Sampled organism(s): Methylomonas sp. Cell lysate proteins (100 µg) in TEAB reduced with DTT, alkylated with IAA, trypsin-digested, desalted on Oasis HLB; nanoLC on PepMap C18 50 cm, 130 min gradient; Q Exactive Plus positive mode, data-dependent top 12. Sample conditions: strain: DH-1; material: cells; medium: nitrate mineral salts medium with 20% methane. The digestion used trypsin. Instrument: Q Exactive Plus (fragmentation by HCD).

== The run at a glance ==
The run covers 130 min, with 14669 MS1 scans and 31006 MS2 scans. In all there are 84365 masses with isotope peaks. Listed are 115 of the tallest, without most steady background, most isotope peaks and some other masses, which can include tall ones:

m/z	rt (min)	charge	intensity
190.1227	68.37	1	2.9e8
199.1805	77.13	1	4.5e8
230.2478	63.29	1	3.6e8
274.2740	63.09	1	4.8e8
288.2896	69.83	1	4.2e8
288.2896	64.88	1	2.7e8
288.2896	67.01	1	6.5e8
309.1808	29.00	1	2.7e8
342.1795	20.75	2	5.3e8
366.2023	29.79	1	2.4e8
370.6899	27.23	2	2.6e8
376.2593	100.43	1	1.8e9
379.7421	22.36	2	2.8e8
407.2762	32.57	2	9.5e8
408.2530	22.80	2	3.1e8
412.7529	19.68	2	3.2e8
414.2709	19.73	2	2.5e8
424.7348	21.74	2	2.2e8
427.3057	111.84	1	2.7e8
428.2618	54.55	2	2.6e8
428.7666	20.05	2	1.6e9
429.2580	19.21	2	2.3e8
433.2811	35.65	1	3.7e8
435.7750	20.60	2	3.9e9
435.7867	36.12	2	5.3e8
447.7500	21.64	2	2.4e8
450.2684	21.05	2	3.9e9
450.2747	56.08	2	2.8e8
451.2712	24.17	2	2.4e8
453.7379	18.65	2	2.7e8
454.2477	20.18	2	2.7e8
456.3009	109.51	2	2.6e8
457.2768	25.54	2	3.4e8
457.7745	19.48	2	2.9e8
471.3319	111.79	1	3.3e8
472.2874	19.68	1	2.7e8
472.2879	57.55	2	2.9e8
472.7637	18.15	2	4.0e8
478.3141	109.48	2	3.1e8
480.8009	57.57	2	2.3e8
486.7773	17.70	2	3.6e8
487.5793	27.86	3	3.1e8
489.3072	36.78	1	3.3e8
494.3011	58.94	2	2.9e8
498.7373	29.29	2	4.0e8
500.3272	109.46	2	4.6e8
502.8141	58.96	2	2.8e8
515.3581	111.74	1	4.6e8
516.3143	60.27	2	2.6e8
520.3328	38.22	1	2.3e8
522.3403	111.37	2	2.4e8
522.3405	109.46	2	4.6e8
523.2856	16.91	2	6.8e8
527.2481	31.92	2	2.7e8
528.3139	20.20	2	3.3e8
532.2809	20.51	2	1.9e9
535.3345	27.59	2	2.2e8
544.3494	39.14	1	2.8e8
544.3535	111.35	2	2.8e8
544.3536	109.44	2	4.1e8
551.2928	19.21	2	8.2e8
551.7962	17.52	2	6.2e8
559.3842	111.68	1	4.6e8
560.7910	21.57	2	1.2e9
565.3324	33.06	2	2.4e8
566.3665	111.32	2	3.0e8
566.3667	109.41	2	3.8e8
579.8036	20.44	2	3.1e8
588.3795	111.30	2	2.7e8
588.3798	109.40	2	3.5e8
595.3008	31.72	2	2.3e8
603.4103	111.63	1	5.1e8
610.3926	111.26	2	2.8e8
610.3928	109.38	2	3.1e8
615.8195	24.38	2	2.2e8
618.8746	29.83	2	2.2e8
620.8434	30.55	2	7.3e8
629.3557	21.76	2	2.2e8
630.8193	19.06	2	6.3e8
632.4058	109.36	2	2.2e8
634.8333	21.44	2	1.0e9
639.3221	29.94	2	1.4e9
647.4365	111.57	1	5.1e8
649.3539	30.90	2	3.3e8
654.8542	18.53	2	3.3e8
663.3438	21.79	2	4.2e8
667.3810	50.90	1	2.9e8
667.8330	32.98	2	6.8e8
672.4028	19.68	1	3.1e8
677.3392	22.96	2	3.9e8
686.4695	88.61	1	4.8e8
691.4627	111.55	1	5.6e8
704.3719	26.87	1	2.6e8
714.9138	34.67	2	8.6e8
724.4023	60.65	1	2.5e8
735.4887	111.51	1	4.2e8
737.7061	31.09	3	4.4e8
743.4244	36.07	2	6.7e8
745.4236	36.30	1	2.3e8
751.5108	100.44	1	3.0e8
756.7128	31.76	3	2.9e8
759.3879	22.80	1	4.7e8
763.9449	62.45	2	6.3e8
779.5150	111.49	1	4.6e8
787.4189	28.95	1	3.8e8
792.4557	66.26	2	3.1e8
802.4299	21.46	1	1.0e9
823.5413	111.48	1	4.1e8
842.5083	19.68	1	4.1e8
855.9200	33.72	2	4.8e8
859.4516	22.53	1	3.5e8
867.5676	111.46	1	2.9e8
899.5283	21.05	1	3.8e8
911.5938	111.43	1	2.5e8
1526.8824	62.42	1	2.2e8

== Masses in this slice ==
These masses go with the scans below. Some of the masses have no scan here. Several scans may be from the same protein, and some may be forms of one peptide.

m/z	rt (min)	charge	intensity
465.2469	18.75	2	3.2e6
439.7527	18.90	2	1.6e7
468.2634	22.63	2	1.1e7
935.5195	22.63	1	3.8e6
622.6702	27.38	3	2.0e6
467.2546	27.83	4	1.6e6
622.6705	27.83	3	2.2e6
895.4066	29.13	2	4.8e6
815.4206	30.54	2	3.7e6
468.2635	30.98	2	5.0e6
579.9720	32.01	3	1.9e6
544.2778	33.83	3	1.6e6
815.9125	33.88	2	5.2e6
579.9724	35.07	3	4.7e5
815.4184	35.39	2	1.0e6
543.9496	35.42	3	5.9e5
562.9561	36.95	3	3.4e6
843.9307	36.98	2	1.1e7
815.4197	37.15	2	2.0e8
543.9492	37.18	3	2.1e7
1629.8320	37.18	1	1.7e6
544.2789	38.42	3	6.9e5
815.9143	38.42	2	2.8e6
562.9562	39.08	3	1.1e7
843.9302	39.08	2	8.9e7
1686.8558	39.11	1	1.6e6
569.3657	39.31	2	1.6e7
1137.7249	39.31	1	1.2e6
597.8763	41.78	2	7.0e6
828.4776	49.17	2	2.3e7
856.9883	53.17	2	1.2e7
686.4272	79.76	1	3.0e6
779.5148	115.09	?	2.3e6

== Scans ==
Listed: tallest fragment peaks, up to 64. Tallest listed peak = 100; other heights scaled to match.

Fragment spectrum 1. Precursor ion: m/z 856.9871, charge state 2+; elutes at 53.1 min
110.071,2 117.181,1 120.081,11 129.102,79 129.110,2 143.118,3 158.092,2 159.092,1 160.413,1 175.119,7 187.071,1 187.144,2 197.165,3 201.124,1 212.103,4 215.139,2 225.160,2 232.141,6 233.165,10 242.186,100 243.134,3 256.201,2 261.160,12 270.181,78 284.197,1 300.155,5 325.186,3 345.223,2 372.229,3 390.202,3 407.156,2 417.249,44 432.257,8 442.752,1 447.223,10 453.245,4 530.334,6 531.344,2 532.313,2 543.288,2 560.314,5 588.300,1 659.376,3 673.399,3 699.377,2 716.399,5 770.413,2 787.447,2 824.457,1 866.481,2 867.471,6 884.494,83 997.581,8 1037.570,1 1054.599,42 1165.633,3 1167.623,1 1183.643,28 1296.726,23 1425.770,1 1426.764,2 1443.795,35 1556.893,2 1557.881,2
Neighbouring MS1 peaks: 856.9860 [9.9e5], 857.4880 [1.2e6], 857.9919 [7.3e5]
Peptide call: (carb)-ILFLEGLPNLQSLGR
Est. probability: 85%
Lower-ranked matches: something else - 15%
Fragment ions: 120.081 [imm F], 129.102 [a1], 158.092 [y1-NH3], 175.119 [y1], 187.071 [internal EG], 201.124 [internal SL], 212.103 [internal PN], 215.139 [internal LE-CO], 232.141 [y2], 233.165 [internal LF-CO], 242.186 [a2], 243.134 [internal LE], 261.160 [internal LF], 270.181 [b2], 300.155 [internal LEG], 325.186 [internal LPN], 345.223 [y3], 390.202 [internal FLE], 417.249 [b3], 432.257 [y4], 442.752 [y8(2+)], 447.223 [internal FLEG], 453.245 [internal PNLQ], 530.334 [b4], 543.288 [y5-NH3], 560.314 [y5], 659.376 [b5], 673.399 [y6], 716.399 [b6], 770.413 [y7-NH3], 787.447 [y7], 866.481 [y8-H2O], 867.471 [y8-NH3], 884.494 [y8], 997.581 [y9], 1037.570 [y10-NH3], 1054.599 [y10], 1165.633 [y11-H2O], 1183.643 [y11], 1296.726 [y12], 1426.764 [y13-NH3], 1443.795 [y13], 1556.893 [y14]

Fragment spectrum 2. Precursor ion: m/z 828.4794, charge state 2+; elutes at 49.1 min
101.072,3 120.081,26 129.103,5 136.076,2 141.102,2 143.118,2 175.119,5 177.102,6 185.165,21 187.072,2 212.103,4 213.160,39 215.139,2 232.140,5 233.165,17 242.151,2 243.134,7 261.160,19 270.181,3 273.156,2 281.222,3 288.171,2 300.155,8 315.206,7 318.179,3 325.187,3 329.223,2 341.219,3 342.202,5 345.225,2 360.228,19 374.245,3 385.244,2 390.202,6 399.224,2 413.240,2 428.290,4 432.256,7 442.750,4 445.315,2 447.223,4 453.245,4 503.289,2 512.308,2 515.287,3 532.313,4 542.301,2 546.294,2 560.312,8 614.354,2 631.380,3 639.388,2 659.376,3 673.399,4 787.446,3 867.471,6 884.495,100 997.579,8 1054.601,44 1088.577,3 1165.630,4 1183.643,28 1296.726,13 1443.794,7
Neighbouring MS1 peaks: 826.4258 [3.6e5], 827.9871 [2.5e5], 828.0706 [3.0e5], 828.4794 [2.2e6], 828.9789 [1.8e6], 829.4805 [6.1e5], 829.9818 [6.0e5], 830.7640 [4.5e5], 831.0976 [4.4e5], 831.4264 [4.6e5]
Peptide call: VLFLEGLPNLQSLGR
Est. probability: 99%
Fragment ions: 101.072 [imm Q], 120.081 [imm F], 175.119 [y1], 185.165 [a2], 187.072 [internal EG], 212.103 [internal PN], 213.160 [b2], 215.139 [internal LE-CO], 232.140 [y2], 233.165 [internal LF-CO], 242.151 [internal LQ], 243.134 [internal LE], 261.160 [internal LF], 300.155 [internal LEG], 325.187 [internal LPN], 345.225 [y3], 360.228 [b3], 374.245 [internal LFL], 390.202 [internal FLE], 413.240 [internal LEGL], 432.256 [y4], 442.750 [y8(2+)], 447.223 [internal FLEG], 453.245 [internal PNLQ], 503.289 [internal LFLE], 542.301 [y5-H2O], 560.312 [y5], 631.380 [a6], 659.376 [b6], 673.399 [y6], 787.446 [y7], 867.471 [y8-NH3], 884.495 [y8], 997.579 [y9], 1054.601 [y10], 1165.630 [y11-H2O], 1183.643 [y11], 1296.726 [y12], 1443.794 [y13]

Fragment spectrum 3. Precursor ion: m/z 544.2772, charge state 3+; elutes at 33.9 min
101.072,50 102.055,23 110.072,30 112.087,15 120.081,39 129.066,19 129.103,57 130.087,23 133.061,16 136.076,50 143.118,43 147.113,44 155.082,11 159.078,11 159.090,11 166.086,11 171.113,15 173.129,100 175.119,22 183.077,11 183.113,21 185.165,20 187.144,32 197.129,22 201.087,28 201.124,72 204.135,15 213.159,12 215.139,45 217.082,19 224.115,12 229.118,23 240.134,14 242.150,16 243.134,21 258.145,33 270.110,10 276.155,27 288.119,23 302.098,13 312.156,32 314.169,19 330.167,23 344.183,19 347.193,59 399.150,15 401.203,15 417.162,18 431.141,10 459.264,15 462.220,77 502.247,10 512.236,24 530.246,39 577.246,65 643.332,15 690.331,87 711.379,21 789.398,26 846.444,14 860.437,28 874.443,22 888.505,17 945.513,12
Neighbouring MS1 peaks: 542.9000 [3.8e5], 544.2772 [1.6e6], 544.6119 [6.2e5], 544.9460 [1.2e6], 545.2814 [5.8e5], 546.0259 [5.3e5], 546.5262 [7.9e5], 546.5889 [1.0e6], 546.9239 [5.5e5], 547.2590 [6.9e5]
Peptide call: LSEAELQAVIDN(deam)AEK
Est. probability: 99%
Fragment ions: 101.072 [imm Q], 102.055 [imm E], 129.103 [y1-H2O], 130.087 [y1-NH3], 143.118 [internal AV-CO], 147.113 [y1], 171.113 [internal AV], 173.129 [a2], 183.077 [internal EA-H2O], 183.113 [b2-H2O], 185.165 [internal VI-CO], 201.087 [internal EA], 201.124 [b2], 213.159 [internal VI], 215.139 [internal EL-CO], 217.082 [internal SE], 229.118 [internal ID], 242.150 [internal LQ], 243.134 [internal EL], 258.145 [y2-H2O], 270.110 [internal SEA-H2O], 276.155 [y2], 288.119 [internal SEA], 302.098 [internal DN(deam)A], 312.156 [b3-H2O], 314.169 [internal AEL], 330.167 [b3], 347.193 [y3], 401.203 [b4], 417.162 [internal SEAE], 431.141 [internal DN(deam)AE], 462.220 [y4], 502.247 [a5], 512.236 [b5-H2O], 530.246 [b5], 577.246 [y5], 643.332 [b6], 690.331 [y6], 789.398 [y7], 860.437 [y8]

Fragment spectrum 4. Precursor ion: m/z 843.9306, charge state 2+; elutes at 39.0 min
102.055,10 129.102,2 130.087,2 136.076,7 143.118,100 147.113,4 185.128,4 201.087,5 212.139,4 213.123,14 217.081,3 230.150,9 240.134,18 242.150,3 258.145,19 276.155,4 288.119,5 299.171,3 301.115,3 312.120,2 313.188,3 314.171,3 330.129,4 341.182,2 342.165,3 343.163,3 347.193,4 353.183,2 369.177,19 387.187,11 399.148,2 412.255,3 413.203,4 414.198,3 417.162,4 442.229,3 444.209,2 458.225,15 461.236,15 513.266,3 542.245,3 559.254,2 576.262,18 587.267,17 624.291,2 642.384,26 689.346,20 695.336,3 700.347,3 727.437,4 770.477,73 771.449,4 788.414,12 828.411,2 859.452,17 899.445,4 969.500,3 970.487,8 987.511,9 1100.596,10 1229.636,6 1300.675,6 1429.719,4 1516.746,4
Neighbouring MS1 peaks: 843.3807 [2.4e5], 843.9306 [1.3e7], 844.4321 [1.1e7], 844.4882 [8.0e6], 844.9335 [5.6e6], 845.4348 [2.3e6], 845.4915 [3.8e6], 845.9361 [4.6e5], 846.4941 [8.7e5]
Compared with scan 3, the neutral mass is about 56.04 Da heavier. Recurring here: scan 3's y1, y2 and y3.
Peptide call: (cam)-LSEAELQAVIDNAEK
Est. probability: 90%
Fragment ions: 102.055 [imm E], 129.102 [y1-H2O], 130.087 [y1-NH3], 143.118 [a1], 147.113 [y1], 201.087 [internal EA], 217.081 [internal SE], 230.150 [a2], 240.134 [b2-H2O], 242.150 [internal LQ], 258.145 [b2], 276.155 [y2], 288.119 [internal SEA], 299.171 [internal QAV], 301.115 [internal DNA], 312.120 [internal EAE-H2O], 313.188 [internal LQA], 314.171 [internal AEL], 330.129 [internal EAE], 343.163 [internal IDN], 347.193 [y3], 369.177 [b3-H2O], 387.187 [b3], 412.255 [internal LQAV], 414.198 [internal IDNA], 417.162 [internal SEAE], 442.229 [internal AELQ], 444.209 [y4-NH3], 458.225 [b4], 461.236 [y4], 576.262 [y5], 587.267 [b5], 689.346 [y6], 700.347 [b6], 788.414 [y7], 828.411 [b7], 859.452 [y8], 899.445 [b8], 969.500 [y9-H2O], 970.487 [y9-NH3], 987.511 [y9], 1100.596 [y10], 1229.636 [y11], 1300.675 [y12], 1429.719 [y13], 1516.746 [y14]

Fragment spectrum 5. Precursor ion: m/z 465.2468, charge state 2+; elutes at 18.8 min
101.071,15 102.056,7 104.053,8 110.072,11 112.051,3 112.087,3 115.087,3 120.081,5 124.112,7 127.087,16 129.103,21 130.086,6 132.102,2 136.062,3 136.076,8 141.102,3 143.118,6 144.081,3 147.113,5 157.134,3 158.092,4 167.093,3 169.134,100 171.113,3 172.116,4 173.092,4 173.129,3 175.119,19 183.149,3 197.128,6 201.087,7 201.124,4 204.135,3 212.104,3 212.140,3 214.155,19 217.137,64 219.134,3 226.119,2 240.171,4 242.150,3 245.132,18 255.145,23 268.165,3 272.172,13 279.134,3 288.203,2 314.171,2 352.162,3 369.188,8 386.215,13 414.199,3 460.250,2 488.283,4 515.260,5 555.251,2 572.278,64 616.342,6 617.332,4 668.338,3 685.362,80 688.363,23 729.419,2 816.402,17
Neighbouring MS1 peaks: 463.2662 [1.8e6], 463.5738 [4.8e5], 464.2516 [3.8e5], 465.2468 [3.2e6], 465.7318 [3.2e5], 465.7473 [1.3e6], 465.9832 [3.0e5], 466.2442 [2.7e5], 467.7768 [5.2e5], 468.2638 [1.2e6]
Peptide call: LMIGENPR
Est. probability: 99%
Fragment ions: 102.056 [imm E], 104.053 [imm M], 112.087 [imm R-NH3], 143.118 [internal IG-CO], 158.092 [y1-NH3], 171.113 [internal IG], 175.119 [y1], 212.104 [internal NP], 217.137 [a2], 245.132 [b2], 255.145 [y2-NH3], 272.172 [y2], 369.188 [y3-NH3], 386.215 [y3], 414.199 [internal IGEN], 515.260 [y4], 555.251 [y5-NH3], 572.278 [y5], 668.338 [y6-NH3], 685.362 [y6], 816.402 [y7]

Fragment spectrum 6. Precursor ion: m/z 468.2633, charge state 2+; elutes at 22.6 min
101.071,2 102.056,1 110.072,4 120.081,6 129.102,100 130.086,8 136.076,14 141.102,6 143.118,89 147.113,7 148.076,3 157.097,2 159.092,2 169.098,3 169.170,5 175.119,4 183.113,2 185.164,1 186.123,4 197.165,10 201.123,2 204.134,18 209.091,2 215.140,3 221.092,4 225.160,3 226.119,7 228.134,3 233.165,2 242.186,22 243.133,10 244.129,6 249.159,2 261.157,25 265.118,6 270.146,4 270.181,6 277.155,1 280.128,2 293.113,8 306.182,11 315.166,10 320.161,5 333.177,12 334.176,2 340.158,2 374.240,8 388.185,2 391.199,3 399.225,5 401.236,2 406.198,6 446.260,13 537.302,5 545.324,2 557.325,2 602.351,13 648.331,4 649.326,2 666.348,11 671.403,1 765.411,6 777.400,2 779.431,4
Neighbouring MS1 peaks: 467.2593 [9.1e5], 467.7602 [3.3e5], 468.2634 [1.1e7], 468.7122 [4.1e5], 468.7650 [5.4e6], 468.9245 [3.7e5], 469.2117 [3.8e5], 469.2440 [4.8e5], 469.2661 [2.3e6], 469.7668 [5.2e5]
Peptide call: (cam)-VIEYLNK
Est. probability: 90%
Fragment ions: 102.056 [imm E], 129.102 [a1], 130.086 [y1-NH3], 136.076 [imm Y], 147.113 [y1], 157.097 [b1], 215.140 [internal IE-CO], 228.134 [internal LN], 242.186 [a2], 243.133 [internal IE], 244.129 [y2-NH3], 249.159 [internal YL-CO], 261.157 [y2], 265.118 [internal EY-CO], 270.181 [b2], 277.155 [internal YL], 293.113 [internal EY], 374.240 [y3], 388.185 [internal IEY-H2O], 391.199 [internal YLN], 399.225 [b3], 406.198 [internal IEY], 537.302 [y4], 648.331 [y5-H2O], 649.326 [y5-NH3], 666.348 [y5], 779.431 [y6]

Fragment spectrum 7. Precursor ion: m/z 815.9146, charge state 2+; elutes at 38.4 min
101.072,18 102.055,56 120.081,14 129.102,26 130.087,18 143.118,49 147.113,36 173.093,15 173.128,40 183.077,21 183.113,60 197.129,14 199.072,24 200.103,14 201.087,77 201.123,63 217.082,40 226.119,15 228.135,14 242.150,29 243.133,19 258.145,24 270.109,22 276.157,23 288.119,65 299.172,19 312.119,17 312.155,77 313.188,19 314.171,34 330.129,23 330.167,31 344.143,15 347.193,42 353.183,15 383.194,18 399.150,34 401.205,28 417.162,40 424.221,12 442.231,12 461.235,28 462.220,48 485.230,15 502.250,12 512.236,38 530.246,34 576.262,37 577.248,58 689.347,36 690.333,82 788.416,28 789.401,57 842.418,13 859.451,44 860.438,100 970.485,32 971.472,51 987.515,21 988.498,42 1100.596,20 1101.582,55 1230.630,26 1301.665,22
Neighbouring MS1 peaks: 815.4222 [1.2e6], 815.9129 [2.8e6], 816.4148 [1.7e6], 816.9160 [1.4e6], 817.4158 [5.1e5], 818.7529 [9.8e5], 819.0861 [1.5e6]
Same neutral mass as scan 3, at another charge, but 5 min later. Recurring here: that scan's y1, y2, y3, y4, y5, y6, y7 and y8.
Peptide call: LSEAELQAVIDN(deam)AEK
Est. probability: 98%
Fragment ions: 101.072 [imm Q], 102.055 [imm E], 129.102 [y1-H2O], 130.087 [y1-NH3], 147.113 [y1], 173.093 [internal EA-CO], 173.128 [a2], 183.077 [internal EA-H2O], 183.113 [b2-H2O], 199.072 [internal SE-H2O], 200.103 [internal QA], 201.087 [internal EA], 201.123 [b2], 217.082 [internal SE], 242.150 [internal LQ], 243.133 [internal EL], 258.145 [y2-H2O], 270.109 [internal SEA-H2O], 276.157 [y2], 288.119 [internal SEA], 299.172 [internal QAV], 312.119 [internal EAE-H2O], 312.155 [b3-H2O], 313.188 [internal LQA], 314.171 [internal AEL], 330.129 [internal EAE], 330.167 [b3], 344.143 [internal IDN(deam)], 347.193 [y3], 383.194 [b4-H2O], 401.205 [b4], 417.162 [internal SEAE], 442.231 [internal AELQ], 462.220 [y4], 502.250 [a5], 512.236 [b5-H2O], 530.246 [b5], 577.248 [y5], 690.333 [y6], 789.401 [y7], 860.438 [y8], 970.485 [y9-H2O], 971.472 [y9-NH3], 988.498 [y9], 1101.582 [y10], 1230.630 [y11], 1301.665 [y12]

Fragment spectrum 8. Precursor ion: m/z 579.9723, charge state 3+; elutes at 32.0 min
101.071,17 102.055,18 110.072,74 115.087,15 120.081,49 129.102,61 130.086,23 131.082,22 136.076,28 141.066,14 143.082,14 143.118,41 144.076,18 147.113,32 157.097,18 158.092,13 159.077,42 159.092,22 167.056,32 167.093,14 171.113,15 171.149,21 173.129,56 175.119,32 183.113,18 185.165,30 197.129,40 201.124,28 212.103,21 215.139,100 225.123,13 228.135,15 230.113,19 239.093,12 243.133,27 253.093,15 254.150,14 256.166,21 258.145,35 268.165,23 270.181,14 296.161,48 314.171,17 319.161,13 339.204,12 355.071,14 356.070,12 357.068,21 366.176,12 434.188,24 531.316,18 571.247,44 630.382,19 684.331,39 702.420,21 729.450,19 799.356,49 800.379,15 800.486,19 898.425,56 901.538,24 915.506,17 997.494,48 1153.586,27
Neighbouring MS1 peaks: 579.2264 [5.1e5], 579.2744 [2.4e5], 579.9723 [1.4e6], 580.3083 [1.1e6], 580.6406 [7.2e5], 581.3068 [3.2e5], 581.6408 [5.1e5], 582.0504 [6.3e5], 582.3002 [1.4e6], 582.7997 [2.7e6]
Peptide call: ELAASIGVVVDIHDGDK
Est. probability: 99%
Fragment ions: 102.055 [a1], 110.072 [imm H], 129.102 [y1-H2O], 130.086 [y1-NH3], 147.113 [y1], 212.103 [internal AAS-H2O], 215.139 [a2], 225.123 [b2-H2O], 230.113 [internal AAS], 243.133 [b2], 256.166 [internal LAA], 258.145 [internal SIG], 270.181 [internal IGV], 296.161 [b3-H2O], 314.171 [b3], 319.161 [y3], 366.176 [internal DIH], 434.188 [y4], 571.247 [y5], 684.331 [y6], 799.356 [y7], 898.425 [y8], 997.494 [y9], 1153.586 [y11]

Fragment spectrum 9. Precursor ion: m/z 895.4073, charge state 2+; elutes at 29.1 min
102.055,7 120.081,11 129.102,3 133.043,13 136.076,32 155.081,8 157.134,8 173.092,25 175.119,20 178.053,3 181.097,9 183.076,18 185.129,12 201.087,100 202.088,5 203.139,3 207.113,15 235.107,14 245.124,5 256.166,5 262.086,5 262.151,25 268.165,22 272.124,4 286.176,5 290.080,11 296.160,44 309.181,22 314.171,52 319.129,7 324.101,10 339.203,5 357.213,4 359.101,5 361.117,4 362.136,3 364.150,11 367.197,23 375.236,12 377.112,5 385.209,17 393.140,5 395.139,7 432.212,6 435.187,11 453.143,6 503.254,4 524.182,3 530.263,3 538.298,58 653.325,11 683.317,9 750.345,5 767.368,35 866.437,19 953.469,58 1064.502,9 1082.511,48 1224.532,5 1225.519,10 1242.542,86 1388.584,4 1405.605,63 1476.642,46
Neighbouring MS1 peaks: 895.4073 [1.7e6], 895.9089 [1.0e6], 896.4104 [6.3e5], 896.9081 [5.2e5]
Peptide call: EAIAYC(cam)ESVNDYISR
Est. probability: 99%
Fragment ions: 102.055 [a1], 133.043 [imm C(cam)], 136.076 [imm Y], 157.134 [internal AI-CO], 173.092 [a2], 175.119 [y1], 183.076 [b2-H2O], 185.129 [internal AI], 201.087 [b2], 202.088 [b2+i], 207.113 [internal AY-CO], 235.107 [internal AY], 245.124 [y2-NH3], 256.166 [internal AIA], 262.086 [internal C(cam)E-CO], 262.151 [y2], 286.176 [a3], 290.080 [internal C(cam)E], 296.160 [b3-H2O], 314.171 [b3], 324.101 [internal YC(cam)], 357.213 [a4], 359.101 [internal C(cam)ES-H2O], 367.197 [b4-H2O], 375.236 [y3], 377.112 [internal C(cam)ES], 385.209 [b4], 393.140 [internal NDY], 395.139 [internal AYC(cam)], 453.143 [internal YC(cam)E], 524.182 [internal AYC(cam)E], 530.263 [b5-H2O], 538.298 [y4], 653.325 [y5], 750.345 [y6-NH3], 767.368 [y6], 866.437 [y7], 953.469 [y8], 1064.502 [y9-H2O], 1082.511 [y9], 1224.532 [y10-H2O], 1225.519 [y10-NH3], 1242.542 [y10], 1388.584 [y11-NH3], 1405.605 [y11], 1476.642 [y12]

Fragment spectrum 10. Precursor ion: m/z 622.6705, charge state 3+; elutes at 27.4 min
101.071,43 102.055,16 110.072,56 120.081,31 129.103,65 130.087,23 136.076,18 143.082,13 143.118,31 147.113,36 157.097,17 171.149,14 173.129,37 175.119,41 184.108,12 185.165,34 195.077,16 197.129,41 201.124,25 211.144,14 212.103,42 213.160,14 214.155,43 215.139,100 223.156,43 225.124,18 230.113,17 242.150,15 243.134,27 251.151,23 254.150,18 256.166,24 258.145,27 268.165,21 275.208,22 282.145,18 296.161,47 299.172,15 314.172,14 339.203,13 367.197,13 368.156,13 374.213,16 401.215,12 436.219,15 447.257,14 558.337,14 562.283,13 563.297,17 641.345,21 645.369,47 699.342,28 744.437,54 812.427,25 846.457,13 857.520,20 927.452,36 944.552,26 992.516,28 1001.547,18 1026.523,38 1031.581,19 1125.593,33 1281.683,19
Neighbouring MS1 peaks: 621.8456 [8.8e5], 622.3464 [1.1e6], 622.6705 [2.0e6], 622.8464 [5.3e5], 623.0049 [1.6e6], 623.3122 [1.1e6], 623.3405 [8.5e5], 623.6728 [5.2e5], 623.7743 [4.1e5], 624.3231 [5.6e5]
Compared with scan 8, the neutral mass is about 128.09 Da heavier. The peaks in common include scan 8's b2, b3 and y1. Shifted by that mass: scan 8's y3 to 447.257 (y4 here), y4 to 562.283 (y5 here), y5 to 699.342 (y6 here), y6 to 812.427 (y7 here), y7 to 927.452 (y8 here).
Peptide call: ELAASIGVVVDIHDGDKK
Est. probability: 99%
Fragment ions: 102.055 [a1], 110.072 [imm H], 129.103 [y1-H2O], 130.087 [y1-NH3], 147.113 [y1], 215.139 [a2], 225.124 [b2-H2O], 230.113 [internal AAS], 243.134 [b2], 256.166 [internal LAA], 258.145 [internal SIG], 275.208 [y2], 296.161 [b3-H2O], 314.172 [b3], 367.197 [b4-H2O], 447.257 [y4], 562.283 [y5], 563.297 [y10(2+)], 641.345 [y12(2+)], 699.342 [y6], 812.427 [y7], 927.452 [y8], 1026.523 [y9], 1125.593 [y10], 1281.683 [y12]
Probably mixed in: NPSSIVSALGAAR (2+), giving 175.119 [y1], 212.103 [b2], 374.213 [y4], 558.337 [y6], 645.369 [y7], 744.437 [y8], 857.520 [y9], 944.552 [y10], 1031.581 [y11]

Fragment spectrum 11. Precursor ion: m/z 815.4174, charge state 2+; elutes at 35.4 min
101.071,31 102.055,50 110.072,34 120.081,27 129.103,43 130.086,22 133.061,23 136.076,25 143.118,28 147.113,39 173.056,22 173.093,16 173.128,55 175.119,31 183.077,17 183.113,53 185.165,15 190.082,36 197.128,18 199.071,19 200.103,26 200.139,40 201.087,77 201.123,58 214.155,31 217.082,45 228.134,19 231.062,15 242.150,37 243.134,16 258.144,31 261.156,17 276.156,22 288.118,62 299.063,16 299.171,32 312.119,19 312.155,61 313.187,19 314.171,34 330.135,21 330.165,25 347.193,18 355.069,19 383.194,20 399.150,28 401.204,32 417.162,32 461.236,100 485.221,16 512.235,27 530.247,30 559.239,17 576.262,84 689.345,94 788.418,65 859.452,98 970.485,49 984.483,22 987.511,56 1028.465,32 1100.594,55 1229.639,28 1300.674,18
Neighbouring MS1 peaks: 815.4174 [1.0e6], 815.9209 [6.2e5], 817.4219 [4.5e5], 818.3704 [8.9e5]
Relative to scan 4, this peptide measures about 57.03 Da lighter. Shared peaks include scan 4's y5, y6, y7, y8, y9, y10, y11 and y12. Shifted by that mass: scan 4's b2 to 201.123, b3 to 330.165, b4 to 401.204, b5 to 530.247.
Peptide call: LSEAELQAVIDNAEK
Est. probability: 99%
Fragment ions: 101.071 [imm Q], 102.055 [imm E], 129.103 [y1-H2O], 130.086 [y1-NH3], 147.113 [y1], 173.093 [internal EA-CO], 173.128 [a2], 183.077 [internal EA-H2O], 183.113 [b2-H2O], 199.071 [internal SE-H2O], 200.103 [internal QA], 201.087 [internal EA], 201.123 [b2], 214.155 [internal LQ-CO], 217.082 [internal SE], 242.150 [internal LQ], 243.134 [internal EL], 258.144 [y2-H2O], 276.156 [y2], 288.118 [internal SEA], 299.171 [internal QAV], 312.155 [b3-H2O], 313.187 [internal LQA], 314.171 [internal AEL], 330.165 [b3], 347.193 [y3], 383.194 [b4-H2O], 401.204 [b4], 417.162 [internal SEAE], 461.236 [y4], 512.235 [b5-H2O], 530.247 [b5], 559.239 [y5-NH3], 576.262 [y5], 689.345 [y6], 788.418 [y7], 859.452 [y8], 970.485 [y9-NH3], 987.511 [y9], 1100.594 [y10], 1229.639 [y11], 1300.674 [y12]

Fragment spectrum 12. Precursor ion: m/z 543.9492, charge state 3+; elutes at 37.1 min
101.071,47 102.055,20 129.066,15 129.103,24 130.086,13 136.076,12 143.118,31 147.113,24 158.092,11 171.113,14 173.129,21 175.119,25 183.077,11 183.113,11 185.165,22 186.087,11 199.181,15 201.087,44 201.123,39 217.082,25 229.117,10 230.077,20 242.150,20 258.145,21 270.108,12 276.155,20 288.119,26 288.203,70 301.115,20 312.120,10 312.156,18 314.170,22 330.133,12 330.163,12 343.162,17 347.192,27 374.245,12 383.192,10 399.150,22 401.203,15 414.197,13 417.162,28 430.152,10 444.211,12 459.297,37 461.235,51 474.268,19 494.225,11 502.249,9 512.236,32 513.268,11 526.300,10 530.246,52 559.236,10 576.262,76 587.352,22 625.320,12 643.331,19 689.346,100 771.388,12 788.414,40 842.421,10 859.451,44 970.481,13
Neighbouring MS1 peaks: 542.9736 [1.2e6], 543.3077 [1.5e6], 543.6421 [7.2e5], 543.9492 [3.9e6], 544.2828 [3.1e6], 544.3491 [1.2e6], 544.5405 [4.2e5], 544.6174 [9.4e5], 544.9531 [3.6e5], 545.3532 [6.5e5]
The same neutral mass as scan 11, in a different charge state, but 2 min later. The peaks in common include scan 11's y1, y2, y3, y4, y5, y6, y7 and y8.
Peptide call: LSEAELQAVIDNAEK
Est. probability: 99%
Fragment ions: 101.071 [imm Q], 102.055 [imm E], 129.103 [y1-H2O], 130.086 [y1-NH3], 143.118 [internal AV-CO], 147.113 [y1], 158.092 [internal NA-CO], 171.113 [internal AV], 173.129 [a2], 183.077 [internal EA-H2O], 183.113 [b2-H2O], 186.087 [internal NA], 201.087 [internal EA], 201.123 [b2], 217.082 [internal SE], 229.117 [internal ID], 230.077 [internal DN], 242.150 [internal LQ], 258.145 [y2-H2O], 270.108 [internal SEA-H2O], 276.155 [y2], 288.119 [internal SEA], 301.115 [internal DNA], 312.156 [b3-H2O], 314.170 [internal AEL], 330.163 [b3], 343.162 [internal IDN], 347.192 [y3], 383.192 [b4-H2O], 401.203 [b4], 414.197 [internal IDNA], 417.162 [internal SEAE], 444.211 [y4-NH3], 461.235 [y4], 502.249 [a5], 512.236 [b5-H2O], 530.246 [b5], 559.236 [y5-NH3], 576.262 [y5], 625.320 [b6-H2O], 643.331 [b6], 689.346 [y6], 771.388 [b7], 788.414 [y7], 842.421 [b8], 859.451 [y8], 970.481 [y9-NH3]

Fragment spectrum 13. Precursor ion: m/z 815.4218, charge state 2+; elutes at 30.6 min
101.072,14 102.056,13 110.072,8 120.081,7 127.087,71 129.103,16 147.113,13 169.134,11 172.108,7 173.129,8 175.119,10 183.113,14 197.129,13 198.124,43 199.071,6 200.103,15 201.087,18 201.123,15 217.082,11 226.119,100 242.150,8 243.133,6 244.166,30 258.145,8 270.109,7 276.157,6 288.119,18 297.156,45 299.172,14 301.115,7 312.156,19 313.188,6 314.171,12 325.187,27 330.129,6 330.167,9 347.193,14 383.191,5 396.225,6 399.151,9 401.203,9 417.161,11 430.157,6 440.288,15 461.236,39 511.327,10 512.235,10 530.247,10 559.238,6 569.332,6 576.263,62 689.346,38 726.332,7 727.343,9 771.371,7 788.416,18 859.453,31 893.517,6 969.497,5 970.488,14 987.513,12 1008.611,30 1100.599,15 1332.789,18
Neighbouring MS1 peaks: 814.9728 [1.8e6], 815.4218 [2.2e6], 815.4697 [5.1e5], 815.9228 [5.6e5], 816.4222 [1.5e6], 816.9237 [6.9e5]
Same neutral mass as scan 12, in a different charge state, but 6 min earlier. Recurring here: scan 12's y1, y2, y3, y4, y5, y6, y7 and y8.
Peptide call: LSEAELQAVIDNAEK
Est. probability: 99%
Fragment ions: 101.072 [imm Q], 102.056 [imm E], 129.103 [y1-H2O], 147.113 [y1], 173.129 [a2], 183.113 [b2-H2O], 201.123 [b2], 258.145 [y2-H2O], 270.109 [internal SEA-H2O], 276.157 [y2], 288.119 [internal SEA], 299.172 [internal QAV], 301.115 [internal DNA], 312.156 [b3-H2O], 313.188 [internal LQA], 314.171 [internal AEL], 330.129 [internal EAE], 330.167 [b3], 347.193 [y3], 383.191 [b4-H2O], 401.203 [b4], 417.161 [internal SEAE], 430.157 [internal DNAE], 461.236 [y4], 512.235 [b5-H2O], 530.247 [b5], 559.238 [y5-NH3], 576.263 [y5], 689.346 [y6], 788.416 [y7], 859.453 [y8], 969.497 [y9-H2O], 970.488 [y9-NH3], 987.513 [y9], 1100.599 [y10]

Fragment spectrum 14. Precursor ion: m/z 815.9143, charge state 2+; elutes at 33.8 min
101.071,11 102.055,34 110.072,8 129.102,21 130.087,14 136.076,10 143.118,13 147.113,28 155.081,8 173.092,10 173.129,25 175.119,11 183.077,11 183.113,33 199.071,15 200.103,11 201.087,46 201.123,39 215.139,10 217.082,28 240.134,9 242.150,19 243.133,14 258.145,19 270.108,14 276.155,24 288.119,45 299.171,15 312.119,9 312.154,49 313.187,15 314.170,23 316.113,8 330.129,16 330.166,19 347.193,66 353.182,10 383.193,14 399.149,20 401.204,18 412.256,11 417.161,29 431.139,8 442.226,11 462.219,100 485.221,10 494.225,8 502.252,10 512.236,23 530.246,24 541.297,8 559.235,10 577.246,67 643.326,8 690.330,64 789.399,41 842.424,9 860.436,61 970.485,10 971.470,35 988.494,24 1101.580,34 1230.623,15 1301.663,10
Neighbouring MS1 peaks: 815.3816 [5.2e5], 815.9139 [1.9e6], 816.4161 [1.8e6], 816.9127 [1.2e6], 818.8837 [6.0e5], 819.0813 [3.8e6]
Same precursor as scan 7, but 5 min earlier. Recurring here: scan 7's y5, y6, y7, y8, y9, y10, y11 and y12.
Peptide call: LSEAELQAVIDN(deam)AEK
Est. probability: 99%
Fragment ions: 101.071 [imm Q], 102.055 [imm E], 129.102 [y1-H2O], 130.087 [y1-NH3], 147.113 [y1], 173.092 [internal EA-CO], 173.129 [a2], 183.077 [internal EA-H2O], 183.113 [b2-H2O], 199.071 [internal SE-H2O], 200.103 [internal QA], 201.087 [internal EA], 201.123 [b2], 215.139 [internal EL-CO], 217.082 [internal SE], 242.150 [internal LQ], 243.133 [internal EL], 258.145 [y2-H2O], 270.108 [internal SEA-H2O], 276.155 [y2], 288.119 [internal SEA], 299.171 [internal QAV], 312.119 [internal EAE-H2O], 312.154 [b3-H2O], 313.187 [internal LQA], 314.170 [internal AEL], 316.113 [internal N(deam)AE], 330.129 [internal EAE], 330.166 [b3], 347.193 [y3], 383.193 [b4-H2O], 401.204 [b4], 412.256 [internal LQAV], 417.161 [internal SEAE], 431.139 [internal DN(deam)AE], 442.226 [internal AELQ], 462.219 [y4], 502.252 [a5], 512.236 [b5-H2O], 530.246 [b5], 559.235 [y5-H2O], 577.246 [y5], 643.326 [b6], 690.330 [y6], 789.399 [y7], 842.424 [b8], 860.436 [y8], 970.485 [y9-H2O], 971.470 [y9-NH3], 988.494 [y9], 1101.580 [y10], 1230.623 [y11], 1301.663 [y12]

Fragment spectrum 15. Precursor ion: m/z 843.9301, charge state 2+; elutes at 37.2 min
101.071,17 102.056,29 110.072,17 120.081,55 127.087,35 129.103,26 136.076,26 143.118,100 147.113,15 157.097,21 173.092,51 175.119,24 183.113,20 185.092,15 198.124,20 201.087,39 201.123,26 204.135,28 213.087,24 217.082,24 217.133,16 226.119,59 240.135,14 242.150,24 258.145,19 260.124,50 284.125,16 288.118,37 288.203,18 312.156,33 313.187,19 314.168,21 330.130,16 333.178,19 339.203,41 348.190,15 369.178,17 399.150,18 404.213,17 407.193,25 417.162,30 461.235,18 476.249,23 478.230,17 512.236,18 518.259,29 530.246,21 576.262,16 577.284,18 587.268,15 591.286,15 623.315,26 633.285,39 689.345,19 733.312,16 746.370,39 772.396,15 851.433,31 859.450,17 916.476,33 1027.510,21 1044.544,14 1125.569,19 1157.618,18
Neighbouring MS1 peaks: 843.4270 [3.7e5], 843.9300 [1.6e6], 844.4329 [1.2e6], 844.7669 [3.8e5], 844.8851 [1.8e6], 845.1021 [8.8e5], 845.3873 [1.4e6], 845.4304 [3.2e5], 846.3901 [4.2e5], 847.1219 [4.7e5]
Compared with scan 13, the neutral mass is about 57.02 Da heavier. Shared peaks include scan 13's b2, b5 and y1. Shifted by that mass: scan 13's y2 to 333.178, y3 to 404.213, y4 to 518.259, y5 to 633.285, y6 to 746.370.
Peptide call: LSEAELQAVIDNAE(cam)K
Est. probability: 70%
Lower-ranked matches: something else - 30%
Fragment ions: 101.071 [imm Q], 102.056 [imm E], 129.103 [y1-H2O], 147.113 [y1], 183.113 [b2-H2O], 201.123 [b2], 288.118 [internal SEA], 312.156 [b3-H2O], 313.187 [internal LQA], 330.130 [internal EAE], 333.178 [y2], 404.213 [y3], 417.162 [internal SEAE], 512.236 [b5-H2O], 518.259 [y4], 530.246 [b5], 633.285 [y5], 746.370 [y6], 916.476 [y8], 1027.510 [y9-NH3], 1157.618 [y10]

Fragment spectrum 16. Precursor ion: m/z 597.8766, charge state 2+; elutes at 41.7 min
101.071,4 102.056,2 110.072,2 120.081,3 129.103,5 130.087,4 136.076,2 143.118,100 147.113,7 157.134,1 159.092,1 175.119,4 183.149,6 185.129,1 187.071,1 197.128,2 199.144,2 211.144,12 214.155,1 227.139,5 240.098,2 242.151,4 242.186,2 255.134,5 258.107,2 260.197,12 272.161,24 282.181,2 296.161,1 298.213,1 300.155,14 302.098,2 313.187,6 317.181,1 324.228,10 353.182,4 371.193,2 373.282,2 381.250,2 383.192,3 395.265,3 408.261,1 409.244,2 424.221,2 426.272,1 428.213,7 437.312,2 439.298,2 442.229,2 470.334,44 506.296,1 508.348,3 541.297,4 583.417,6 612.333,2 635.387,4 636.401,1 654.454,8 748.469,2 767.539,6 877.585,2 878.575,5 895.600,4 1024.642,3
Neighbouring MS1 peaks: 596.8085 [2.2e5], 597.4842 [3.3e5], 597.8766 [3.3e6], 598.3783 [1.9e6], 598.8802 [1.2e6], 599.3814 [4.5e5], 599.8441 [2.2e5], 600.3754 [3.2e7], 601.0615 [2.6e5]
Peptide call: (cam)-LEQLALPLLK
Est. probability: 85%
Lower-ranked matches: something else - 15%
Fragment ions: 101.071 [imm Q], 102.056 [imm E], 129.103 [y1-H2O], 130.087 [y1-NH3], 143.118 [a1], 147.113 [y1], 157.134 [internal LA-CO], 183.149 [internal LP-CO], 185.129 [internal LA], 211.144 [internal LP], 214.155 [internal QL-CO], 240.098 [internal EQ-H2O], 242.151 [internal QL], 242.186 [y2-H2O], 258.107 [internal EQ], 260.197 [y2], 272.161 [a2], 282.181 [internal ALP], 298.213 [internal LAL], 300.155 [b2], 313.187 [internal QLA], 324.228 [internal LPL], 353.182 [internal EQL-H2O], 371.193 [internal EQL], 373.282 [y3], 395.265 [internal LALP], 426.272 [internal QLAL], 428.213 [b3], 437.312 [internal LPLL], 442.229 [internal EQLA], 470.334 [y4], 541.297 [b4], 583.417 [y5], 612.333 [b5], 654.454 [y6], 767.539 [y7], 878.575 [y8-NH3], 895.600 [y8], 1024.642 [y9]

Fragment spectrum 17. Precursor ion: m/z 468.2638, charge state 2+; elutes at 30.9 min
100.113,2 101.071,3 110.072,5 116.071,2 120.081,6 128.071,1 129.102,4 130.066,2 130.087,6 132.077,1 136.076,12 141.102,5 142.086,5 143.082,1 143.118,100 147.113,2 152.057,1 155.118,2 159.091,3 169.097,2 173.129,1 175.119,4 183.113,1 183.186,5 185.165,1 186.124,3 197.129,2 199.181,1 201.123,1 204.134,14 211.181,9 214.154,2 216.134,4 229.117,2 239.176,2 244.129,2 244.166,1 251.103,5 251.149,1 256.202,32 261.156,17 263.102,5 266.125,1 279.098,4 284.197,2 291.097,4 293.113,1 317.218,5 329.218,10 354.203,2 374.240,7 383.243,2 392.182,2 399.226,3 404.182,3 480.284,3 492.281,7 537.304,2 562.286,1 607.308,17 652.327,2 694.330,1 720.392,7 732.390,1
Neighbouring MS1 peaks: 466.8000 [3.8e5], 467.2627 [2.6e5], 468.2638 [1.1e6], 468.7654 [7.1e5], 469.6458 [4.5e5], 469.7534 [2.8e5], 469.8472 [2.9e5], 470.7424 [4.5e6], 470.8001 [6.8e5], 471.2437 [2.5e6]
Peptide call: (cam)-VIEYLNK
Est. probability: 40%
Lower-ranked matches: something else - 60%
Fragment ions: 129.102 [a1], 130.087 [y1-NH3], 136.076 [imm Y], 147.113 [y1], 244.129 [y2-NH3], 261.156 [y2], 374.240 [y3], 399.226 [b3], 537.304 [y4], 562.286 [b4]

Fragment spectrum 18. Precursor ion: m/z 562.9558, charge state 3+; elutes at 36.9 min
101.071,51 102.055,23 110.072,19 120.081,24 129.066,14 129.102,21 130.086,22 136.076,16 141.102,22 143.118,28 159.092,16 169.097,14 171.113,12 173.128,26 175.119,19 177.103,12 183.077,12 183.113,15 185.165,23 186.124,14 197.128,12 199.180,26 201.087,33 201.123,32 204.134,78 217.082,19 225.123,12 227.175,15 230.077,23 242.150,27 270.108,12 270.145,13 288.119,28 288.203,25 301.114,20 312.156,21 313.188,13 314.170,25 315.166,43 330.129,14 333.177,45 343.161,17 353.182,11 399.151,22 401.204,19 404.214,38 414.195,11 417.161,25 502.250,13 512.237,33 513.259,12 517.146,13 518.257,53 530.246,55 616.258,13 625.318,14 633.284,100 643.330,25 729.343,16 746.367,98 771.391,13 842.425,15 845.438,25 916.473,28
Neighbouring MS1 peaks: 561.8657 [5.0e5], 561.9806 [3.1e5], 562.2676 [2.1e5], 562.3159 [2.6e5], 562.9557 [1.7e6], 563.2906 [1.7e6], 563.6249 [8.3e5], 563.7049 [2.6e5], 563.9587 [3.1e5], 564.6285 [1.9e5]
Relative to scan 13, the neutral mass is about 57.02 Da heavier. Recurring here: scan 13's b2, b4 and b5. Shifted by that mass: scan 13's y2 to 333.177, y3 to 404.214, y4 to 518.257, y5 to 633.284, y6 to 746.367.
Peptide call: LSEAELQAVIDNAE(cam)K
Est. probability: 60%
Lower-ranked matches: LSEAELQAVIDNAEK(cam) - 15%; something else - 25%
Too few site-determining ions to place the modification firmly.
Fragment ions, assuming the first: 101.071 [imm Q], 102.055 [imm E], 129.102 [y1-H2O], 130.086 [y1-NH3], 143.118 [internal AV-CO], 171.113 [internal AV], 173.128 [a2], 183.077 [internal EA-H2O], 183.113 [b2-H2O], 201.087 [internal EA], 201.123 [b2], 217.082 [internal SE], 230.077 [internal DN], 242.150 [internal LQ], 270.108 [internal SEA-H2O], 288.119 [internal SEA], 301.114 [internal DNA], 312.156 [b3-H2O], 313.188 [internal LQA], 314.170 [internal AEL], 315.166 [y2-H2O], 330.129 [internal EAE], 333.177 [y2], 343.161 [internal IDN], 401.204 [b4], 404.214 [y3], 414.195 [internal IDNA], 417.161 [internal SEAE], 502.250 [a5], 512.237 [b5-H2O], 518.257 [y4], 530.246 [b5], 616.258 [y5-NH3], 625.318 [b6-H2O], 633.284 [y5], 643.330 [b6], 729.343 [y6-NH3], 746.367 [y6], 771.391 [b7], 842.425 [b8], 845.438 [y7], 916.473 [y8]

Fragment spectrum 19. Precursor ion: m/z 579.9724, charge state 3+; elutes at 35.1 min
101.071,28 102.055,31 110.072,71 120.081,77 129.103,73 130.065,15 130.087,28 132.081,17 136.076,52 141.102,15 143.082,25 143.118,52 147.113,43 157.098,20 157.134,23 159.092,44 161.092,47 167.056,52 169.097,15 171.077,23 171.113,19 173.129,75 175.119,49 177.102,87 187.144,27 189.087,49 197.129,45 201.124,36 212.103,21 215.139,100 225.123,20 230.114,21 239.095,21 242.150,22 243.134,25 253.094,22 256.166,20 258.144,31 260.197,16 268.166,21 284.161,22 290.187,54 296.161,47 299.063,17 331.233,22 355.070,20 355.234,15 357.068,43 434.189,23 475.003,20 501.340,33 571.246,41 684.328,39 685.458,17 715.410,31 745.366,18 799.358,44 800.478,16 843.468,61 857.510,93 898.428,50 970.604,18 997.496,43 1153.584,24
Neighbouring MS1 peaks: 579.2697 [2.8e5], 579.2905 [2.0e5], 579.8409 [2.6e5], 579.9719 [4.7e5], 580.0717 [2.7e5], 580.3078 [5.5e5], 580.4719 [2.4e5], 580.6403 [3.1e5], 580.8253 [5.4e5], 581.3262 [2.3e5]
Same precursor as scan 8, but 3 min later. The peaks in common include scan 8's y1, y4, y5, y6, y7, y8, y9 and y11.
Peptide call: ELAASIGVVVDIHDGDK
Est. probability: 99%
Fragment ions: 102.055 [a1], 110.072 [imm H], 129.103 [y1-H2O], 130.087 [y1-NH3], 147.113 [y1], 212.103 [internal AAS-H2O], 215.139 [a2], 225.123 [b2-H2O], 230.114 [internal AAS], 243.134 [b2], 256.166 [internal LAA], 258.144 [internal SIG], 296.161 [b3-H2O], 355.234 [internal GVVV], 434.189 [y4], 571.246 [y5], 684.328 [y6], 799.358 [y7], 898.428 [y8], 997.496 [y9], 1153.584 [y11]

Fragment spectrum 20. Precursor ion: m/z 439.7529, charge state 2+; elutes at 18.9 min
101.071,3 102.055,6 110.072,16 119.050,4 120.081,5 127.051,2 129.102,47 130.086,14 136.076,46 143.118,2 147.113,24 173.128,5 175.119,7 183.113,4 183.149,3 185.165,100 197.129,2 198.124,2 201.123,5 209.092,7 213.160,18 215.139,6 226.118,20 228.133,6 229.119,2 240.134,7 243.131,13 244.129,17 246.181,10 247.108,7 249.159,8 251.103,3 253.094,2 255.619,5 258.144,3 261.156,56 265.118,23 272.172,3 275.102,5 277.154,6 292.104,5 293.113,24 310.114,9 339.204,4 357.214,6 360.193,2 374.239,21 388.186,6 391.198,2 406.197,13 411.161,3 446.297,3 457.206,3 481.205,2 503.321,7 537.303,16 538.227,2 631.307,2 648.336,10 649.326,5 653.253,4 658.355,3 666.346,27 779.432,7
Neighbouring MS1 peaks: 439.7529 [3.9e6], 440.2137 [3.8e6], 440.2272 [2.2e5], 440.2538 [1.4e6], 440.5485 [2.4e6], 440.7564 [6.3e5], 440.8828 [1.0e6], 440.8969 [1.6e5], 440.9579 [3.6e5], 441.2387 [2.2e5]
Relative to scan 6, the neutral mass is about 57.02 Da lighter. The peaks in common include scan 6's y1, y2, y3, y4, y5 and y6. Shifted by that mass: that scan's b2 to 213.160.
Peptide call: VIEYLNK
Est. probability: 99%
Fragment ions: 102.055 [imm E], 129.102 [y1-H2O], 130.086 [y1-NH3], 136.076 [imm Y], 147.113 [y1], 185.165 [a2], 213.160 [b2], 228.133 [internal LN], 244.129 [y2-NH3], 249.159 [internal YL-CO], 261.156 [y2], 265.118 [internal EY-CO], 275.102 [internal EY-H2O], 277.154 [internal YL], 293.113 [internal EY], 357.214 [y3-NH3], 374.239 [y3], 388.186 [internal IEY-H2O], 391.198 [internal YLN], 406.197 [internal IEY], 537.303 [y4], 648.336 [y5-H2O], 666.346 [y5], 779.432 [y6]

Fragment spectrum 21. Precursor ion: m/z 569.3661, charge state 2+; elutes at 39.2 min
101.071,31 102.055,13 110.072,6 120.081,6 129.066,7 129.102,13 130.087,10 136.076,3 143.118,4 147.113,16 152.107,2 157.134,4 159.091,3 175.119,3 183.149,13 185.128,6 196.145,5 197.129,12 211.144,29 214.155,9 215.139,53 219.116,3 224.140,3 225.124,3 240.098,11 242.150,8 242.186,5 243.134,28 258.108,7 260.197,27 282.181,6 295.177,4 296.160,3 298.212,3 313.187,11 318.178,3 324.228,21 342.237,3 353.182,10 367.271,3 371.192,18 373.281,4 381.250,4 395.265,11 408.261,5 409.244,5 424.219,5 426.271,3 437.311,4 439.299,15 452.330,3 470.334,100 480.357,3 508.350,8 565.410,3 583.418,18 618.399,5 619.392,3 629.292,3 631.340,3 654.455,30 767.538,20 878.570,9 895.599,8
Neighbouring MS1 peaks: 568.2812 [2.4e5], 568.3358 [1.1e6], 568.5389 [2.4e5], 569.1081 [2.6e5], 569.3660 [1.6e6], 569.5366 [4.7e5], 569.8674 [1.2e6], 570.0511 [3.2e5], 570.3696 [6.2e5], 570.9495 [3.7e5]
Compared with scan 16, the neutral mass is about 57.02 Da lighter. Recurring here: scan 16's y1, y2, y3, y4, y5, y6, y7 and y8. Moved by the same mass: that scan's b2 to 243.134, b3 to 371.192.
Peptide call: LEQLALPLLK
Est. probability: 99%
Fragment ions: 101.071 [imm Q], 102.055 [imm E], 129.102 [y1-H2O], 130.087 [y1-NH3], 147.113 [y1], 157.134 [internal LA-CO], 183.149 [internal LP-CO], 185.128 [internal LA], 211.144 [internal LP], 214.155 [internal QL-CO], 215.139 [a2], 225.124 [b2-H2O], 240.098 [internal EQ-H2O], 242.150 [internal QL], 242.186 [y2-H2O], 243.134 [b2], 258.108 [internal EQ], 260.197 [y2], 282.181 [internal ALP], 298.212 [internal LAL], 313.187 [internal QLA], 324.228 [internal LPL], 353.182 [b3-H2O], 371.192 [b3], 373.281 [y3], 395.265 [internal LALP], 426.271 [internal QLAL], 437.311 [internal LPLL], 470.334 [y4], 583.418 [y5], 654.455 [y6], 767.538 [y7], 878.570 [y8-NH3], 895.599 [y8]

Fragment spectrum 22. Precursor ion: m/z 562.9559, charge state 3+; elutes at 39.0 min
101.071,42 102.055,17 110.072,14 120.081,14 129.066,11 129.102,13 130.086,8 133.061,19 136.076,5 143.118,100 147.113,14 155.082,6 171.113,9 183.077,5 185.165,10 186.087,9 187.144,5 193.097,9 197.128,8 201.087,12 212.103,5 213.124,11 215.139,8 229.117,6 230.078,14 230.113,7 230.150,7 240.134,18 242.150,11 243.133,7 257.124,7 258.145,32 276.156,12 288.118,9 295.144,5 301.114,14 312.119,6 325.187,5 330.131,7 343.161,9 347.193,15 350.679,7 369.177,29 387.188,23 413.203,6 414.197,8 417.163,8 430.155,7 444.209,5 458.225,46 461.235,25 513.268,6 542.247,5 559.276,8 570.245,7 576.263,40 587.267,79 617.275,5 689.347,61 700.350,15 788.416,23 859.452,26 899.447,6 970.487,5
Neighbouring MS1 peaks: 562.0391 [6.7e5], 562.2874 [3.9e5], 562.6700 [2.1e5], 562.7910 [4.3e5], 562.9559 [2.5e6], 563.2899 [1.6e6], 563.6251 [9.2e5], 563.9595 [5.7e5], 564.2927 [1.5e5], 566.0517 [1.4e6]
Same neutral mass as scan 4, in a different charge state and at about the same time. Shared peaks include that scan's y1, y2, y3, y4, y5, y6, y7 and y8.
Peptide call: (cam)-LSEAELQAVIDNAEK
Est. probability: 90%
Fragment ions: 101.071 [imm Q], 102.055 [imm E], 129.102 [y1-H2O], 130.086 [y1-NH3], 143.118 [a1], 147.113 [y1], 171.113 [b1], 183.077 [internal EA-H2O], 186.087 [internal NA], 201.087 [internal EA], 215.139 [internal EL-CO], 229.117 [internal ID], 230.078 [internal DN], 230.150 [a2], 240.134 [b2-H2O], 242.150 [internal LQ], 243.133 [internal EL], 258.145 [b2], 276.156 [y2], 288.118 [internal SEA], 301.114 [internal DNA], 312.119 [internal EAE-H2O], 330.131 [internal EAE], 343.161 [internal IDN], 347.193 [y3], 369.177 [b3-H2O], 387.188 [b3], 414.197 [internal IDNA], 417.163 [internal SEAE], 430.155 [internal DNAE], 444.209 [y4-NH3], 458.225 [b4], 461.235 [y4], 559.276 [a5], 576.263 [y5], 587.267 [b5], 689.347 [y6], 700.350 [b6], 788.416 [y7], 859.452 [y8], 899.447 [b8], 970.487 [y9-NH3]

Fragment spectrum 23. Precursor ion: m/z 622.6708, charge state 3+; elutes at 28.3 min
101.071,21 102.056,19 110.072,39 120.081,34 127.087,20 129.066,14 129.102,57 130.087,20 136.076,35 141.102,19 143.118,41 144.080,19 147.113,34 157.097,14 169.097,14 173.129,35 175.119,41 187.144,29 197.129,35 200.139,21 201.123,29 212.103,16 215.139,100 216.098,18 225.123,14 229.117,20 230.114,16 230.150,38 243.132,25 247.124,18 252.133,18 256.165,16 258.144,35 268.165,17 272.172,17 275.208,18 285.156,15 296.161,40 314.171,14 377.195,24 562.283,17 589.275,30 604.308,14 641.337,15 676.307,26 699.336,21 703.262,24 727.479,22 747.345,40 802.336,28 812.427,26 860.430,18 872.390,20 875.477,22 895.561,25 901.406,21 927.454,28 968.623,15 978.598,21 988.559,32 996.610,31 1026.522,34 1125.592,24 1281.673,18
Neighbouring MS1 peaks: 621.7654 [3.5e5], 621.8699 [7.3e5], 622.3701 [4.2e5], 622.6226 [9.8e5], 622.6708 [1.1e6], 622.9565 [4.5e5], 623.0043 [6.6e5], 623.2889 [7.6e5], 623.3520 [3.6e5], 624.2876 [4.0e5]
Same precursor as scan 10. The peaks in common include that scan's y5, y6, y7, y8, y9, y10, y12 and y12(2+).
Peptide call: ELAASIGVVVDIHDGDKK
Est. probability: 99%
Fragment ions: 102.056 [a1], 110.072 [imm H], 129.102 [y1-H2O], 130.087 [y1-NH3], 147.113 [y1], 212.103 [internal AAS-H2O], 215.139 [a2], 225.123 [b2-H2O], 230.114 [internal AAS], 243.132 [b2], 256.165 [internal LAA], 258.144 [internal SIG], 275.208 [y2], 296.161 [b3-H2O], 314.171 [b3], 562.283 [y5], 641.337 [y12(2+)], 699.336 [y6], 812.427 [y7], 927.454 [y8], 1026.522 [y9], 1125.592 [y10], 1281.673 [y12]

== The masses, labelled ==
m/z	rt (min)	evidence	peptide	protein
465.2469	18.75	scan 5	LMIGENPR	Bacterioferritin (A0A291ILZ0)
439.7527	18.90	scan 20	VIEYLNK	Bacterioferritin (A0A291ILZ0)
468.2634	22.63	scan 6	(cam)-VIEYLNK	Bacterioferritin (A0A291ILZ0)
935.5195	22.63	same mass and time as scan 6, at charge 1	(cam)-VIEYLNK	Bacterioferritin (A0A291ILZ0)
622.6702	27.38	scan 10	ELAASIGVVVDIHDGDKK	Histone (A0A291IKJ2)
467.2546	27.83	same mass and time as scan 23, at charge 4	ELAASIGVVVDIHDGDKK	Histone (A0A291IKJ2)
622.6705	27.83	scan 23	ELAASIGVVVDIHDGDKK	Histone (A0A291IKJ2)
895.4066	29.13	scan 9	EAIAYC(cam)ESVNDYISR	Bacterioferritin (A0A291ILZ0)
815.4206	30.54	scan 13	LSEAELQAVIDNAEK	Histone (A0A291IKJ2)
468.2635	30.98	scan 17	(cam)-VIEYLNK (only a guess)	Bacterioferritin (A0A291ILZ0), if the peptide is right
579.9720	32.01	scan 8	ELAASIGVVVDIHDGDK	Histone (A0A291IKJ2)
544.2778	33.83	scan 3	LSEAELQAVIDN(deam)AEK	Histone (A0A291IKJ2)
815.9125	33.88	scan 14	LSEAELQAVIDN(deam)AEK	Histone (A0A291IKJ2)
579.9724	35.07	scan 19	ELAASIGVVVDIHDGDK	Histone (A0A291IKJ2)
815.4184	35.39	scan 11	LSEAELQAVIDNAEK	Histone (A0A291IKJ2)
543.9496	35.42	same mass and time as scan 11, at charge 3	LSEAELQAVIDNAEK	Histone (A0A291IKJ2)
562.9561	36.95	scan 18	LSEAELQAVIDNAE(cam)K (uncertain)	Histone (A0A291IKJ2), if the peptide is right
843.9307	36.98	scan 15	LSEAELQAVIDNAE(cam)K (uncertain)	Histone (A0A291IKJ2), if the peptide is right
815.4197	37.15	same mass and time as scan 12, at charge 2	LSEAELQAVIDNAEK	Histone (A0A291IKJ2)
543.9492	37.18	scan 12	LSEAELQAVIDNAEK	Histone (A0A291IKJ2)
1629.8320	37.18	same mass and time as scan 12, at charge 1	LSEAELQAVIDNAEK	Histone (A0A291IKJ2)
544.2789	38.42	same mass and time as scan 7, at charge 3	LSEAELQAVIDN(deam)AEK	Histone (A0A291IKJ2)
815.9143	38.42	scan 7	LSEAELQAVIDN(deam)AEK	Histone (A0A291IKJ2)
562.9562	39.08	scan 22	(cam)-LSEAELQAVIDNAEK	Histone (A0A291IKJ2)
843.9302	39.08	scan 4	(cam)-LSEAELQAVIDNAEK	Histone (A0A291IKJ2)
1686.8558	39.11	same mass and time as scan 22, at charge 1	(cam)-LSEAELQAVIDNAEK	Histone (A0A291IKJ2)
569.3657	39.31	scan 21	LEQLALPLLK	Bacterioferritin (A0A291ILZ0)
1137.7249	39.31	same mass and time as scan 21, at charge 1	LEQLALPLLK	Bacterioferritin (A0A291ILZ0)
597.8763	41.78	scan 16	(cam)-LEQLALPLLK	Bacterioferritin (A0A291ILZ0)
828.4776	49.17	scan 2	VLFLEGLPNLQSLGR	Bacterioferritin (A0A291ILZ0)
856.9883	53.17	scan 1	(carb)-ILFLEGLPNLQSLGR	a variant or close relative of Bacterioferritin (A0A291ILZ0)
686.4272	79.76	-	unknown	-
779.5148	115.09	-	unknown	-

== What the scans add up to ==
- Scans 1, 2, 5, 6, 9, 16, 20 and 21: 6 peptides of Bacterioferritin (A1356_04165, A0A291ILZ0, Methylomonas koyamae) or of its close relatives. Scan 17 may belong here too.
- Scans 3, 4, 7, 8, 10, 11, 12, 13, 14, 19, 22 and 23: 3 peptides of Histone (A1356_02275, A0A291IKJ2, Methylomonas koyamae). These scans cover residues 7-21 and 40-57 of its 105 residues. Scans 15 and 18 may belong here too.